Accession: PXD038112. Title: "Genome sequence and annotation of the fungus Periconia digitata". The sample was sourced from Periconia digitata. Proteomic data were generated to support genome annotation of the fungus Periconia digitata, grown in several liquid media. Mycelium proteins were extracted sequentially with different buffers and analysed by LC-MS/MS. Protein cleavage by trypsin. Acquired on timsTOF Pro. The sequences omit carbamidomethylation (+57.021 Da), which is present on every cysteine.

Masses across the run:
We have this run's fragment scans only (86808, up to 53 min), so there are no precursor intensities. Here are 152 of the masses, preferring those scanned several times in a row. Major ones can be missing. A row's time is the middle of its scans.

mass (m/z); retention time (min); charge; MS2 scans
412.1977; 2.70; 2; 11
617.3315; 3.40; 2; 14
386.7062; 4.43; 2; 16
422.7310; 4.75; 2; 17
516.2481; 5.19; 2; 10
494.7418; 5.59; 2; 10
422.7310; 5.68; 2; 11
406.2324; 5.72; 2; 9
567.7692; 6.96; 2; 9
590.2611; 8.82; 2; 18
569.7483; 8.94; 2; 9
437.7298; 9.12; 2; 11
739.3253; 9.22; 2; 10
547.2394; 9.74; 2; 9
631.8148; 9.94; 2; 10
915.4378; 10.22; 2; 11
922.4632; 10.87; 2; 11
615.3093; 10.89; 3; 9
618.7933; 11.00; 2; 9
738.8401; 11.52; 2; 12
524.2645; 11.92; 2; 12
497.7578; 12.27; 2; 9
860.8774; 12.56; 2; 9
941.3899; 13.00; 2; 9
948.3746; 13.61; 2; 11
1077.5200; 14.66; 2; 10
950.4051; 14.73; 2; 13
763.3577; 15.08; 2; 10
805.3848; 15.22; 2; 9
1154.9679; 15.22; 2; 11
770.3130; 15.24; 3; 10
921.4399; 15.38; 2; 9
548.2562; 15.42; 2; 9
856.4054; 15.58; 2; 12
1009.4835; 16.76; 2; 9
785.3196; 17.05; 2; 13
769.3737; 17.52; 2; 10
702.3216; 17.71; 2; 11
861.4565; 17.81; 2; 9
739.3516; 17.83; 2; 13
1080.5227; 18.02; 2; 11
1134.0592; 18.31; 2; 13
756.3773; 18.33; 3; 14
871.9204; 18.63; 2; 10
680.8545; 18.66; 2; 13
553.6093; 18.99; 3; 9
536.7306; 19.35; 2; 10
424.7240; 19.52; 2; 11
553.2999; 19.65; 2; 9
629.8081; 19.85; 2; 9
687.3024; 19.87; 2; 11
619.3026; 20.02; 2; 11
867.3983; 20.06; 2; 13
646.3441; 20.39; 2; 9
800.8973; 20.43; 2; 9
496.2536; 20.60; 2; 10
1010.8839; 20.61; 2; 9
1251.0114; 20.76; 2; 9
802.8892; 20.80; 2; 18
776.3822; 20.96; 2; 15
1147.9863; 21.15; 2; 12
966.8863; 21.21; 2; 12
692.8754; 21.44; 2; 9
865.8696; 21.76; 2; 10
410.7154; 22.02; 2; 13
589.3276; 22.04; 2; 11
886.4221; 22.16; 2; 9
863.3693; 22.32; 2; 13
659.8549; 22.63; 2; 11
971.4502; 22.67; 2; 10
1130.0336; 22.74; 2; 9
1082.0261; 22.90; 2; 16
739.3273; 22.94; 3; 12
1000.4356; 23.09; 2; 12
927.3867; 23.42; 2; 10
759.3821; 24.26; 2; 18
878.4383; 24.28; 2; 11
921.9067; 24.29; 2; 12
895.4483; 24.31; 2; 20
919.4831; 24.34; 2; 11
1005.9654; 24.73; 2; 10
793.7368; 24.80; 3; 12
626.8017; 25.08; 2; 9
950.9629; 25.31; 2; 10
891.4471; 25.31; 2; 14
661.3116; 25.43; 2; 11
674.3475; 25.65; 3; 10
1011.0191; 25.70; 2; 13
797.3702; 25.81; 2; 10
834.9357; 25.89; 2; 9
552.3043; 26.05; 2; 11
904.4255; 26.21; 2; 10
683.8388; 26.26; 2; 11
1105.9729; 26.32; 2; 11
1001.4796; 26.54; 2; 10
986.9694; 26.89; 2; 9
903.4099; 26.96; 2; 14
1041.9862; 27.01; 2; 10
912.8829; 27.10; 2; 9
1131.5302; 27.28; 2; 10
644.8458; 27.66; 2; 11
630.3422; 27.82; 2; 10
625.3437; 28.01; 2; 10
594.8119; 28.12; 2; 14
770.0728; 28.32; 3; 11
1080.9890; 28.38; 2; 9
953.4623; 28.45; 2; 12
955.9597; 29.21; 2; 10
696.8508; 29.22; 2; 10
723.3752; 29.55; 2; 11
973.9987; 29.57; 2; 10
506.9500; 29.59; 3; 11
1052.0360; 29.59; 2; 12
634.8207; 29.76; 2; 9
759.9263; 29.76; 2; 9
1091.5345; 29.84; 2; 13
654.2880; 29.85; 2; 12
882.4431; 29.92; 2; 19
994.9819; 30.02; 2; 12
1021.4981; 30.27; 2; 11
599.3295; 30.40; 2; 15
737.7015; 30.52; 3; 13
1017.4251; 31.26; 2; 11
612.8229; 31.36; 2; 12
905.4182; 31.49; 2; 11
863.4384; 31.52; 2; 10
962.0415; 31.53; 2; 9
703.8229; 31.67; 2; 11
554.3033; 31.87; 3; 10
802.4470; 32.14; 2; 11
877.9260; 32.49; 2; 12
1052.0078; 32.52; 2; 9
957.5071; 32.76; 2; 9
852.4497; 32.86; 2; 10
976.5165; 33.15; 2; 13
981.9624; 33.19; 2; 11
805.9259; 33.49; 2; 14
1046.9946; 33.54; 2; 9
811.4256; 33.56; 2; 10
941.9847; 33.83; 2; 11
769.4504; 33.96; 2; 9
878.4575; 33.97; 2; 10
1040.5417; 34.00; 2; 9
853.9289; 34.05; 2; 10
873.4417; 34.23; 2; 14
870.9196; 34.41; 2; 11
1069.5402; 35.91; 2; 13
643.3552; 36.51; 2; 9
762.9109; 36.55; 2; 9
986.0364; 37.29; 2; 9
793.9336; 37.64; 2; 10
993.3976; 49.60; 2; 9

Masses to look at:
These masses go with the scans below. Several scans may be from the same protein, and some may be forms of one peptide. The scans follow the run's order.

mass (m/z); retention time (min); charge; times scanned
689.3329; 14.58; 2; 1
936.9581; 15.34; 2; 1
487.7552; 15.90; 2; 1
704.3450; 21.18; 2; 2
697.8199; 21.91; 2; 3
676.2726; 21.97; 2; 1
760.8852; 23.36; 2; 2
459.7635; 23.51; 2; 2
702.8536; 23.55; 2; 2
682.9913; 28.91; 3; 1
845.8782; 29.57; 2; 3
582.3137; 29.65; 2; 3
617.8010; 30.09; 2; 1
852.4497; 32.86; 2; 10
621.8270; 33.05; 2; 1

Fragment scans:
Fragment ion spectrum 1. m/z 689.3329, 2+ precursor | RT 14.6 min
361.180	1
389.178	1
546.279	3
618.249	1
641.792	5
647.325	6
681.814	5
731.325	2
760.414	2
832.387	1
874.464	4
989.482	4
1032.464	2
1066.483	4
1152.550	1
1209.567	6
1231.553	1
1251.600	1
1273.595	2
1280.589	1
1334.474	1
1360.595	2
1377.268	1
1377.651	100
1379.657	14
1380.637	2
Peak annotations:
m/z 546.279: y5
m/z 647.325: y6 +T
m/z 760.414: y7 +I
m/z 874.464: y8 +N
m/z 989.482: y9 +D
m/z 1152.550: y10 +Y
m/z 1209.567: y11 +G
m/z 1280.589: y12 +A
m/z 389.178: b4
m/z 618.249: b6 +DN
m/z 731.325: b7 +I
m/z 832.387: b8 +T
m/z 1032.464: b10 +AE
m/z 1231.553: b12 +QA
m/z 1377.651: parent
Candidates: {"PAGYDNITAEQAK": 0.99}
Source protein: Splicing factor U2AF subunit (PDIGIT_LOCUS5156, A0A9W4XTD2)

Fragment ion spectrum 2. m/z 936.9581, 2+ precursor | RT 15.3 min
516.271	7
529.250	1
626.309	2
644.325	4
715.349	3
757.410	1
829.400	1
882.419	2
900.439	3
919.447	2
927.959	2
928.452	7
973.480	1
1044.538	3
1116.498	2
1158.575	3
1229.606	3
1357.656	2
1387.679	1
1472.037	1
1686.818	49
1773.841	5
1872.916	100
Peak annotations:
m/z 516.271: y5
m/z 757.410: y7 +LQ
m/z 973.480: y9 +SE
m/z 1044.538: y10 +A
m/z 1158.575: y11 +N
m/z 1387.679: y14 +GTA
m/z 1686.818: y17 +PTT
m/z 1773.841: y18 +S
m/z 644.325: b7
m/z 715.349: b8 +A
m/z 829.400: b9 +N
m/z 900.439: b10 +A
m/z 1116.498: b12 +SE
m/z 1229.606: b13 +L
m/z 1357.656: b14 +Q
m/z 626.309: b7-18
m/z 882.419: b10-18
m/z 927.959: parent-18^2+
m/z 928.452: parent-17^2+
m/z 1872.916: parent
Candidates: {"VSPTTGTANASELQPSNAK": 0.99}
Source protein: Splicing factor U2AF subunit (PDIGIT_LOCUS5156, A0A9W4XTD2)

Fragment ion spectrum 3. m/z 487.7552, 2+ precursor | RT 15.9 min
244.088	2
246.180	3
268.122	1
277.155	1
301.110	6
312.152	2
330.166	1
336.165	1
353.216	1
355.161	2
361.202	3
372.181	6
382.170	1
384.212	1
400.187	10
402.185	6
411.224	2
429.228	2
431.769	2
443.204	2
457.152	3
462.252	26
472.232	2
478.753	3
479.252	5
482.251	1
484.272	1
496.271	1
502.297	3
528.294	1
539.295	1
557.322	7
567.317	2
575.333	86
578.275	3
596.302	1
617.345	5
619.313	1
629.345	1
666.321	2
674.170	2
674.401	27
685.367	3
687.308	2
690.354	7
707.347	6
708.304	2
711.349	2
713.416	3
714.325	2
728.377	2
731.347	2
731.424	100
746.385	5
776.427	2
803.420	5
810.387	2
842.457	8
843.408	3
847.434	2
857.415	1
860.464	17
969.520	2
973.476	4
Peak annotations:
m/z 246.180: y2 +VK
m/z 361.202: y3 +D
m/z 462.252: y4 +T
m/z 575.333: y5 +L
m/z 674.401: y6 +V
m/z 731.424: y7 +G
m/z 860.464: y8 +E
m/z 244.088: b3 +GGE
m/z 301.110: b4 +G
m/z 400.187: b5 +V
m/z 557.322: y5-18
m/z 713.416: y7-18
m/z 842.457: y8-18
m/z 382.170: b5-18
m/z 596.302: b7-18
m/z 810.387: b9-18
m/z 372.181: a5
m/z 478.753: parent-18^2+
m/z 479.252: parent-17^2+
m/z 429.228: internal VLTD
Candidates: {"GGEGVLTDVK": 0.99}
Source protein: Splicing factor U2AF subunit (PDIGIT_LOCUS5156, A0A9W4XTD2)

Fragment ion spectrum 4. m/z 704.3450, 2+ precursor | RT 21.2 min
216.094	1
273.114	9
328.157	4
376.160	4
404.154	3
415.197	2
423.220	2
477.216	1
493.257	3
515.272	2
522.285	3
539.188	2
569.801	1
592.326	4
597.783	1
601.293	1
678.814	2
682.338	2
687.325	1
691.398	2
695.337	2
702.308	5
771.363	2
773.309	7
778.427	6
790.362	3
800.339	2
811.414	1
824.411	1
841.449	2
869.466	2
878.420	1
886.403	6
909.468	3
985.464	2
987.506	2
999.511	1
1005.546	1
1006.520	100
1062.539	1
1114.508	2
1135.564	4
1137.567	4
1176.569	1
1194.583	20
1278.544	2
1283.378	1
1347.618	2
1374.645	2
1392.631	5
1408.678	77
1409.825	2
Peak annotations:
m/z 423.220: y3 +EFK
m/z 522.285: y4 +V
m/z 869.466: y7 +YAL
m/z 1135.564: y9 +HE
m/z 273.114: b3 +ASN
m/z 773.309: b7
m/z 886.403: b8 +L
m/z 985.464: b9 +V
m/z 1114.508: b10 +E
m/z 695.337: parent-18^2+
Candidates: {"ASNHEYALVEFK": 0.75}
Source protein: Splicing factor U2AF subunit (PDIGIT_LOCUS5156, A0A9W4XTD2), if the peptide is right

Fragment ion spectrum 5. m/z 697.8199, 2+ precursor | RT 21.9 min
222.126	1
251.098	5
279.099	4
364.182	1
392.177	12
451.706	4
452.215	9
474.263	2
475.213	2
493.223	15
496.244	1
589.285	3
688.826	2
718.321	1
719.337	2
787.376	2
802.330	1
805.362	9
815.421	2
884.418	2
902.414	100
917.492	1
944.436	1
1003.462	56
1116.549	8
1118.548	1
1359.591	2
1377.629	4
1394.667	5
Peak annotations:
m/z 474.263: y4
m/z 589.285: y5 +D
m/z 718.321: y6 +E
m/z 805.362: y7 +S
m/z 902.414: y8 +P
m/z 451.706: y8^2+
m/z 1003.462: y9 +T
m/z 1116.549: y10 +I
m/z 279.099: b2 +DY
m/z 392.177: b3 +I
m/z 493.223: b4 +T
m/z 884.418: y8-18
m/z 475.213: b4-18
m/z 251.098: a2
m/z 364.182: a3
m/z 688.826: parent-18^2+
Candidates: {"DYITPSEDEVAR": 0.99}
Source protein: Splicing factor U2AF subunit (PDIGIT_LOCUS5156, A0A9W4XTD2)

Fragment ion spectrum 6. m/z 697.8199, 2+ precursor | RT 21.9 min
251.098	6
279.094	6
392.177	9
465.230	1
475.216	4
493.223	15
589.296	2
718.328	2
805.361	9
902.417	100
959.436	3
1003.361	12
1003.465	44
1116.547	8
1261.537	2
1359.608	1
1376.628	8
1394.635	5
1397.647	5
The same precursor as scan 5 and at about the same time. Recurring here: scan 5's b3, b4, y5, y6, y7, y8, y9 and y10.
Peak annotations:
m/z 589.296: y5
m/z 718.328: y6 +E
m/z 805.361: y7 +S
m/z 902.417: y8 +P
m/z 1003.465: y9 +T
m/z 1116.547: y10 +I
m/z 279.094: b2 +DY
m/z 392.177: b3 +I
m/z 493.223: b4 +T
m/z 475.216: b4-18
m/z 251.098: a2
m/z 465.230: a4
m/z 1394.635: parent
Candidates: {"DYITPSEDEVAR": 0.99}
Source protein: Splicing factor U2AF subunit (PDIGIT_LOCUS5156, A0A9W4XTD2)

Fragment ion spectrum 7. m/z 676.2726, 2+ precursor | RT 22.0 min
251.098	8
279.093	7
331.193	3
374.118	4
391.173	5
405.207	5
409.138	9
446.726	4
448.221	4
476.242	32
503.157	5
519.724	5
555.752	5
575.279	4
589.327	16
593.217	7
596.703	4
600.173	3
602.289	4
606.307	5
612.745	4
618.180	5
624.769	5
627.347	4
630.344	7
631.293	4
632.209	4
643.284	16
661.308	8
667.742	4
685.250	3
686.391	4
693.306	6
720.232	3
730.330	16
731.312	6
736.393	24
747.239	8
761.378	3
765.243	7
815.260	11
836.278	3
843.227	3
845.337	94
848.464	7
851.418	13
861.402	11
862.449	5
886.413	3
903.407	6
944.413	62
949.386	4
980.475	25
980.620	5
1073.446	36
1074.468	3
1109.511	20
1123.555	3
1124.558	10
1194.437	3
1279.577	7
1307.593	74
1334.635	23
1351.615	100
Peak annotations:
m/z 643.284: y5
m/z 730.330: y6 +S
m/z 845.337: y7 +D
m/z 944.413: y8 +V
m/z 1073.446: y9 +E
m/z 279.093: b2 +DY
m/z 251.098: a2
Candidates: {"DYEVDSYSMSR": 0.99}
Source protein: Splicing factor U2AF subunit (PDIGIT_LOCUS5156, A0A9W4XTD2)

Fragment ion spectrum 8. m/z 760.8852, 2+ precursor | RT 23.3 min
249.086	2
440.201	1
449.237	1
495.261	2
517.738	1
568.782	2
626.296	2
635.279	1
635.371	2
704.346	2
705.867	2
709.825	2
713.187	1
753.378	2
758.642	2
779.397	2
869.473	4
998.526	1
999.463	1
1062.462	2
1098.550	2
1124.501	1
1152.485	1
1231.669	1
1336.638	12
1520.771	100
Peak annotations:
m/z 635.371: y5
m/z 869.473: y7 +YA
m/z 998.526: y8 +E
m/z 1336.638: y11 +SNH
m/z 704.346: y12^2+ +A
m/z 1098.550: b10
m/z 635.279: b6-17
m/z 1520.771: parent
Candidates: {"IASNHEYALVEFK": 0.99}
Source protein: Splicing factor U2AF subunit (PDIGIT_LOCUS5156, A0A9W4XTD2)

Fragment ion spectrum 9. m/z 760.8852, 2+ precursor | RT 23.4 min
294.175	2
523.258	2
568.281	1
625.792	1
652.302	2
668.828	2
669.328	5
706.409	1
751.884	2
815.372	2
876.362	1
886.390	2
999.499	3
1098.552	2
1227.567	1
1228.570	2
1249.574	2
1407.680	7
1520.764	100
Peak annotations:
m/z 294.175: y2 +FK
m/z 706.409: y6
m/z 668.828: y11^2+
m/z 1407.680: y12 +A
m/z 523.258: b5
m/z 652.302: b6 +E
m/z 815.372: b7 +Y
m/z 886.390: b8 +A
m/z 1098.552: b10 +LV
m/z 751.884: parent-18^2+
m/z 1520.764: parent
Candidates: {"IASNHEYALVEFK": 0.99}
Source protein: Splicing factor U2AF subunit (PDIGIT_LOCUS5156, A0A9W4XTD2)

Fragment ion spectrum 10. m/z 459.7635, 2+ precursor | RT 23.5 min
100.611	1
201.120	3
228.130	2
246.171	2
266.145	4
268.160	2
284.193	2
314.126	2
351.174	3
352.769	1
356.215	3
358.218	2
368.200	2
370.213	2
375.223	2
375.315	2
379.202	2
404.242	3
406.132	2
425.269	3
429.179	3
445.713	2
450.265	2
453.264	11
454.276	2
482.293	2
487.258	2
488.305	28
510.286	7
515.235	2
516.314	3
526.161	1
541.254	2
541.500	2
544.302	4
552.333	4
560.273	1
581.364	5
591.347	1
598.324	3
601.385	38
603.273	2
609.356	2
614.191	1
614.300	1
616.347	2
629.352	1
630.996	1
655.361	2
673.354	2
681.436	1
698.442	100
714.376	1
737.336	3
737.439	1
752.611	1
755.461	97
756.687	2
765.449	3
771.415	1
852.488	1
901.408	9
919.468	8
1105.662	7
Peak annotations:
m/z 375.223: y3 +EVK
m/z 488.305: y4 +L
m/z 601.385: y5 +I
m/z 698.442: y6 +P
m/z 755.461: y7 +G
m/z 673.354: b6
m/z 356.215: internal ILE
m/z 552.333: internal PILEV
Candidates: {"YGPILEVK": 0.99}
Source protein: Splicing factor U2AF subunit (PDIGIT_LOCUS5156, A0A9W4XTD2)

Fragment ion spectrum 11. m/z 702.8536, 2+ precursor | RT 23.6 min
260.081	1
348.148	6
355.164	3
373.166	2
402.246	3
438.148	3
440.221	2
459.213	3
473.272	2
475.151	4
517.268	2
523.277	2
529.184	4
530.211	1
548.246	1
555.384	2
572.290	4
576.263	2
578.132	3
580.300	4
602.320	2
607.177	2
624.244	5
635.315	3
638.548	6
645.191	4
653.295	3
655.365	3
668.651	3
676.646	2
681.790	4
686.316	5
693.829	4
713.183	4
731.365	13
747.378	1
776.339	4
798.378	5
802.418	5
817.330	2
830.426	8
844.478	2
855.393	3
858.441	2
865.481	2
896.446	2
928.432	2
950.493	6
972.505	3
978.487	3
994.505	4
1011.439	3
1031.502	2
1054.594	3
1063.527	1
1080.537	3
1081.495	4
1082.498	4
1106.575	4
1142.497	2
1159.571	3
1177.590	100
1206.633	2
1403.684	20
Peak annotations:
m/z 402.246: y3 +QVR
m/z 602.320: y5 +EA
m/z 731.365: y6 +E
m/z 830.426: y7 +V
m/z 1080.537: y9 +SY
m/z 1177.590: y10 +P
m/z 1159.571: y10-18
m/z 580.300: y10-18^2+
m/z 576.263: internal PSYVE
Candidates: {"NIPSYVEEAQVR": 0.99}
Source protein: Splicing factor U2AF subunit (PDIGIT_LOCUS5156, A0A9W4XTD2)

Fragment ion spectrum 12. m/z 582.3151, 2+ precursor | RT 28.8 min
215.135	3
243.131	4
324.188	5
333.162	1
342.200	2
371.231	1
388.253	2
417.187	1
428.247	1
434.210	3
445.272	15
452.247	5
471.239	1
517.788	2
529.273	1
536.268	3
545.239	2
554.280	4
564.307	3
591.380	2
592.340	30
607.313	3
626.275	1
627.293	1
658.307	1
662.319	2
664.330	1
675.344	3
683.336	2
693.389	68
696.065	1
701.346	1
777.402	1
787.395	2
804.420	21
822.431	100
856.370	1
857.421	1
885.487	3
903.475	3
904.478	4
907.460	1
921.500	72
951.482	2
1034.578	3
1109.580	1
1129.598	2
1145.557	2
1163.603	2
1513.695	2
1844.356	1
Peak annotations:
m/z 388.253: y3 +QLK
m/z 445.272: y4 +G
m/z 592.340: y5 +F
m/z 693.389: y6 +T
m/z 822.431: y7 +E
m/z 921.500: y8 +V
m/z 1034.578: y9 +L
m/z 517.788: y9^2+
m/z 243.131: b2 +EL
m/z 342.200: b3 +V
m/z 471.239: b4 +E
m/z 371.231: y3-17
m/z 428.247: y4-17
m/z 804.420: y7-18
m/z 903.475: y8-18
m/z 904.478: y8-17
m/z 452.247: y8-18^2+
m/z 324.188: b3-18
m/z 554.280: b5-18
m/z 701.346: b6-18
m/z 215.135: a2
Candidates: {"ELVETFGQLK": 0.99}
Source protein: Splicing factor U2AF subunit (PDIGIT_LOCUS5156, A0A9W4XTD2)

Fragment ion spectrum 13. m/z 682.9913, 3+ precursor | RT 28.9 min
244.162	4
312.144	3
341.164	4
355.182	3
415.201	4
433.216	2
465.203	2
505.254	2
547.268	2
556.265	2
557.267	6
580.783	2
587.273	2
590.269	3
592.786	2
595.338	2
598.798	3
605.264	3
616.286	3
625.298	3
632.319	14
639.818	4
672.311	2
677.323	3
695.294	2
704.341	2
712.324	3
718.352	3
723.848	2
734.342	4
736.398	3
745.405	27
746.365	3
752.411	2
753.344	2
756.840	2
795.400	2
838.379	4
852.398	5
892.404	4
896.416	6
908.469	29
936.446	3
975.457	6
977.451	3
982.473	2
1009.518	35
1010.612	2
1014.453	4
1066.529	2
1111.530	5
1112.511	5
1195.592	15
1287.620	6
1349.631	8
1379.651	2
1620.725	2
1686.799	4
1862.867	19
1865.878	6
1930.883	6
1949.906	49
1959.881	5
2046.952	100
Peak annotations:
m/z 244.162: y2 +PK
m/z 704.341: y6
m/z 1014.453: y8 +YF
m/z 1111.530: y9 +P
m/z 556.265: y9^2+
m/z 795.400: y13^2+
m/z 896.416: y15^2+ +SD
m/z 1862.867: y16 +A
m/z 1949.906: y17 +S
m/z 975.457: y17^2+
m/z 557.267: b6
m/z 936.446: b9 +LEH
m/z 672.311: b12^2+ +PYF
m/z 547.268: y9-18^2+
m/z 616.286: y10-17^2+
m/z 1686.799: y14-18
m/z 677.323: parent-17^3+
m/z 2046.952: parent
Candidates: {"PSASDVLEHPYFTTEEPK": 0.75}
Source protein: cyclin-dependent kinase (PDIGIT_LOCUS2658, A0A9W4XR36), if the peptide is right

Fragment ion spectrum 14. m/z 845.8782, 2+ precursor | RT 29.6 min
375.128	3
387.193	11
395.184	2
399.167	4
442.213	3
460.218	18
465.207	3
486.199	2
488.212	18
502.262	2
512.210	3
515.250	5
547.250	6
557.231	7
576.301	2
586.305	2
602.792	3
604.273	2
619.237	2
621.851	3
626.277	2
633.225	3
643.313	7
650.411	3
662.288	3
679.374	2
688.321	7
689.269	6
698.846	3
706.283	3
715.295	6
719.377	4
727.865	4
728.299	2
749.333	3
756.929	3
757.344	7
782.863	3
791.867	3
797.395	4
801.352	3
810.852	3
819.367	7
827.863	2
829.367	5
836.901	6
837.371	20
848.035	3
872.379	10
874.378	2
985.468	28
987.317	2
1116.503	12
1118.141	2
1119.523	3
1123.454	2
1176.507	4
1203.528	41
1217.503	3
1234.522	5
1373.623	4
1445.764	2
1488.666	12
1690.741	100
Peak annotations:
m/z 387.193: y3 +PDR
m/z 515.250: y5 +GA
m/z 586.305: y6 +A
m/z 643.313: y7 +G
m/z 757.344: y8 +N
m/z 872.379: y9 +D
m/z 985.468: y10 +L
m/z 1116.503: y11 +M
m/z 1203.528: y12 +S
m/z 1373.623: y14 +GI
m/z 1488.666: y15 +D
m/z 375.128: b4
m/z 488.212: b5 +I
m/z 706.283: b7 +SM
m/z 819.367: b8 +L
m/z 1176.507: b12
m/z 626.277: y7-17
m/z 557.231: b6-18
m/z 801.352: b8-18
m/z 460.218: a5
m/z 837.371: parent-17^2+
m/z 1690.741: parent
Candidates: {"AMDGISMLDNGAGAPDR": 0.99}
Source protein: Splicing factor U2AF subunit (PDIGIT_LOCUS5156, A0A9W4XTD2)

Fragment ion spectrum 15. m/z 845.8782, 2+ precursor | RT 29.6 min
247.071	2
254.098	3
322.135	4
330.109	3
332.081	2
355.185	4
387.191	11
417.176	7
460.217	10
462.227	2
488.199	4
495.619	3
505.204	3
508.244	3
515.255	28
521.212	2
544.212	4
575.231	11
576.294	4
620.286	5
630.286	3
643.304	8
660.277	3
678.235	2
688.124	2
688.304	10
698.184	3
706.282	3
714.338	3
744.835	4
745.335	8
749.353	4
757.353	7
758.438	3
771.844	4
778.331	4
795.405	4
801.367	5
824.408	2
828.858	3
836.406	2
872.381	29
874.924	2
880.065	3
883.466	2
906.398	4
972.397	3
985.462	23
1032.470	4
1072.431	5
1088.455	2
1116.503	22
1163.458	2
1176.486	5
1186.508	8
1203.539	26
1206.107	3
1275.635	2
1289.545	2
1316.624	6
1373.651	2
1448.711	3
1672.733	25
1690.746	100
The same precursor as scan 14 and at about the same time. Recurring here: that scan's y5, y7, y8, y9, y10, y11, y12 and y14.
Peak annotations:
m/z 387.191: y3 +PDR
m/z 515.255: y5 +GA
m/z 643.304: y7 +GA
m/z 757.353: y8 +N
m/z 872.381: y9 +D
m/z 985.462: y10 +L
m/z 1116.503: y11 +M
m/z 1203.539: y12 +S
m/z 1316.624: y13 +I
m/z 1373.651: y14 +G
m/z 744.835: y15^2+ +D
m/z 706.282: b7
m/z 1176.486: b12
m/z 1186.508: y12-17
m/z 801.367: b8-18
m/z 1088.455: b11-17
m/z 1690.746: parent
m/z 417.176: internal MDGI
Candidates: {"AMDGISMLDNGAGAPDR": 0.99}
Source protein: Splicing factor U2AF subunit (PDIGIT_LOCUS5156, A0A9W4XTD2)

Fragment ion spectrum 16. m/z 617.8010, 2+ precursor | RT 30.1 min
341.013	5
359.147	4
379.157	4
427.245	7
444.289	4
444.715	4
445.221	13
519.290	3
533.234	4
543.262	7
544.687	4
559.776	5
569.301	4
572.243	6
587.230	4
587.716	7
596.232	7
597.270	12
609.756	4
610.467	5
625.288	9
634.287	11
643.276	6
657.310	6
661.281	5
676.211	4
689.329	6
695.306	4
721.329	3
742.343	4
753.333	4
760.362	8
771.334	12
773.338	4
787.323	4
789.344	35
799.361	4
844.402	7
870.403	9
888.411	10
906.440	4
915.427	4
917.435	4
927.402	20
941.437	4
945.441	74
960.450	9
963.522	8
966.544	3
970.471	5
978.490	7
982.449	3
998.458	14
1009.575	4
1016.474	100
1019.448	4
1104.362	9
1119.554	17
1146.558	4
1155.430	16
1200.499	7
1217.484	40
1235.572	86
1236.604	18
Peak annotations:
m/z 978.490: y11
m/z 789.344: b8
m/z 888.411: b9 +V
m/z 945.441: b10 +G
m/z 1016.474: b11 +A
m/z 543.262: b5-17
m/z 657.310: b6-18
m/z 771.334: b8-18
m/z 870.403: b9-18
m/z 998.458: b11-18
Candidates: {"QQVGFDGGVGAIS": 0.75}
Source protein: Splicing factor U2AF subunit (PDIGIT_LOCUS5156, A0A9W4XTD2), if the peptide is right

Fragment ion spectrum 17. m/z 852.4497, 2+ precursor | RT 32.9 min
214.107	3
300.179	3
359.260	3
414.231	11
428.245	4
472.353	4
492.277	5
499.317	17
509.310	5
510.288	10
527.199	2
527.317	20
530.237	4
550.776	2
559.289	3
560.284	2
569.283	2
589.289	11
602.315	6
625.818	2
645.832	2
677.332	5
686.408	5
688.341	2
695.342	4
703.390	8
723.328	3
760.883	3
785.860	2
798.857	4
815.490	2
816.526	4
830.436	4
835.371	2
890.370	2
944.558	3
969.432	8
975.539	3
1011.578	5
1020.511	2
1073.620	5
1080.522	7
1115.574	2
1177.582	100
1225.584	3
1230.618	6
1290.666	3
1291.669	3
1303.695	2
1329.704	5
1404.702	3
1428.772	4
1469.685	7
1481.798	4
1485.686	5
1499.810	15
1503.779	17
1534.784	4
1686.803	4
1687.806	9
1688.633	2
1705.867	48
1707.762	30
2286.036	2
Relative to scan 11, the neutral mass is about 299.19 Da heavier. Recurring here: scan 11's y5, y7, y9 and y10.
Peak annotations:
m/z 602.315: y5
m/z 830.436: y7 +VE
m/z 1080.522: y9 +SY
m/z 1177.582: y10 +P
m/z 589.289: y10^2+
m/z 1290.666: y11 +I
m/z 645.832: y11^2+
m/z 1404.702: y12 +N
m/z 1503.779: y13 +V
m/z 414.231: b4
m/z 527.317: b5 +I
m/z 509.310: b5-18
m/z 510.288: b5-17
m/z 499.317: a5
m/z 1291.669: y11 M+1
Candidates: {"SIVNIPSYVEEAQVR": 0.99}
Source protein: Splicing factor U2AF subunit (PDIGIT_LOCUS5156, A0A9W4XTD2)

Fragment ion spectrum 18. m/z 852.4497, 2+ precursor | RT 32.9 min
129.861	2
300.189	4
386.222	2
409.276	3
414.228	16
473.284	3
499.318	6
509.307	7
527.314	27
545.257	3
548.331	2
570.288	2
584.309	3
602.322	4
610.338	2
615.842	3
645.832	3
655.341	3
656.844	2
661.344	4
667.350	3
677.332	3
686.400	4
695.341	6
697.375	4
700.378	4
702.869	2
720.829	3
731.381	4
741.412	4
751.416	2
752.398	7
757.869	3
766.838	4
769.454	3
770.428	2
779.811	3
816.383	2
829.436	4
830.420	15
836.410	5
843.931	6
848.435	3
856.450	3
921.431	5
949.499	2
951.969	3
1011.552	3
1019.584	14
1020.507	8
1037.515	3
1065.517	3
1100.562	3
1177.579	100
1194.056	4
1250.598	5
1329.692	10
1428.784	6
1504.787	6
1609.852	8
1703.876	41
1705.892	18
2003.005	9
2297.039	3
The same precursor as scan 17 and at about the same time. Shared peaks include that scan's b4, b5, y5, y7, y10 and y11^2+.
Peak annotations:
m/z 473.284: y4
m/z 602.322: y5 +E
m/z 731.381: y6 +E
m/z 830.420: y7 +V
m/z 1177.579: y10 +PSY
m/z 645.832: y11^2+ +I
m/z 702.869: y12^2+ +N
m/z 752.398: y13^2+ +V
m/z 300.189: b3 +SIV
m/z 414.228: b4 +N
m/z 527.314: b5 +I
m/z 584.309: y5-18
m/z 509.307: b5-18
m/z 856.450: b8-18
m/z 499.318: a5
m/z 843.931: parent-17^2+
m/z 1703.876: parent
Candidates: {"SIVNIPSYVEEAQVR": 0.99}
Source protein: Splicing factor U2AF subunit (PDIGIT_LOCUS5156, A0A9W4XTD2)

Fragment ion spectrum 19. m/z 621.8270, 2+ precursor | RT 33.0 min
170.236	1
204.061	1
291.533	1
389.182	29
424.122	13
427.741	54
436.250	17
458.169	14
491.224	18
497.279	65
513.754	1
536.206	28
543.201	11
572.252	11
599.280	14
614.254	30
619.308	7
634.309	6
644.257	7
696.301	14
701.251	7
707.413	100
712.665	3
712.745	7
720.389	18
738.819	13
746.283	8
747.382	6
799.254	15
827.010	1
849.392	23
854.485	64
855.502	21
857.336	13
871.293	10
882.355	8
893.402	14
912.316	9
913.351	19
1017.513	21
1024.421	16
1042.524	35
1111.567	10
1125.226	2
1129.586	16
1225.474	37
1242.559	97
Peak annotations:
m/z 497.279: y5
m/z 707.413: y7 +PL
m/z 854.485: y8 +F
m/z 427.741: y8^2+
m/z 1042.524: y10 +GM
m/z 1129.586: y11 +S
m/z 389.182: b4
m/z 1111.567: y11-18
m/z 436.250: internal PLPGA
Candidates: {"LSGMFPLPGAPR": 0.90}
Source protein: Splicing factor U2AF subunit (PDIGIT_LOCUS5156, A0A9W4XTD2)

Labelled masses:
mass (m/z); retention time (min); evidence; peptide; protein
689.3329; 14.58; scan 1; PAGYDNITAEQAK; Splicing factor U2AF subunit (A0A9W4XTD2)
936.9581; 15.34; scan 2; VSPTTGTANASELQPSNAK; Splicing factor U2AF subunit (A0A9W4XTD2)
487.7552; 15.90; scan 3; GGEGVLTDVK; Splicing factor U2AF subunit (A0A9W4XTD2)
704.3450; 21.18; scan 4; ASNHEYALVEFK (uncertain); Splicing factor U2AF subunit (A0A9W4XTD2), if the peptide is right
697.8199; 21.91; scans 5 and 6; DYITPSEDEVAR; Splicing factor U2AF subunit (A0A9W4XTD2)
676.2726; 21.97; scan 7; DYEVDSYSMSR; Splicing factor U2AF subunit (A0A9W4XTD2)
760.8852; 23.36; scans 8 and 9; IASNHEYALVEFK; Splicing factor U2AF subunit (A0A9W4XTD2)
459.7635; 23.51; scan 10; YGPILEVK; Splicing factor U2AF subunit (A0A9W4XTD2)
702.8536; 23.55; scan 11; NIPSYVEEAQVR; Splicing factor U2AF subunit (A0A9W4XTD2)
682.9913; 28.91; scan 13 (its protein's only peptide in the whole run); PSASDVLEHPYFTTEEPK (uncertain); cyclin-dependent kinase (A0A9W4XR36), if the peptide is right (rests on one peptide)
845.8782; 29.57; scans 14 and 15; AMDGISMLDNGAGAPDR; Splicing factor U2AF subunit (A0A9W4XTD2)
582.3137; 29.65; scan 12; ELVETFGQLK; Splicing factor U2AF subunit (A0A9W4XTD2)
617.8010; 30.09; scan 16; QQVGFDGGVGAIS (uncertain); Splicing factor U2AF subunit (A0A9W4XTD2), if the peptide is right
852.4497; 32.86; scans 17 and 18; SIVNIPSYVEEAQVR; Splicing factor U2AF subunit (A0A9W4XTD2)
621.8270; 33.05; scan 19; LSGMFPLPGAPR; Splicing factor U2AF subunit (A0A9W4XTD2)

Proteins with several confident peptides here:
- Scans 1, 2, 3, 5, 6, 7, 8, 9, 10, 11, 12, 14, 15, 17, 18 and 19: 12 peptides of Splicing factor U2AF subunit (PDIGIT_LOCUS5156, A0A9W4XTD2). These scans cover residues 74-84, 214-238, 251-269, 313-325, 335-351, 361-382, 389-413 and 528-535 of its 593 residues. Scans 4 and 16 may belong here too.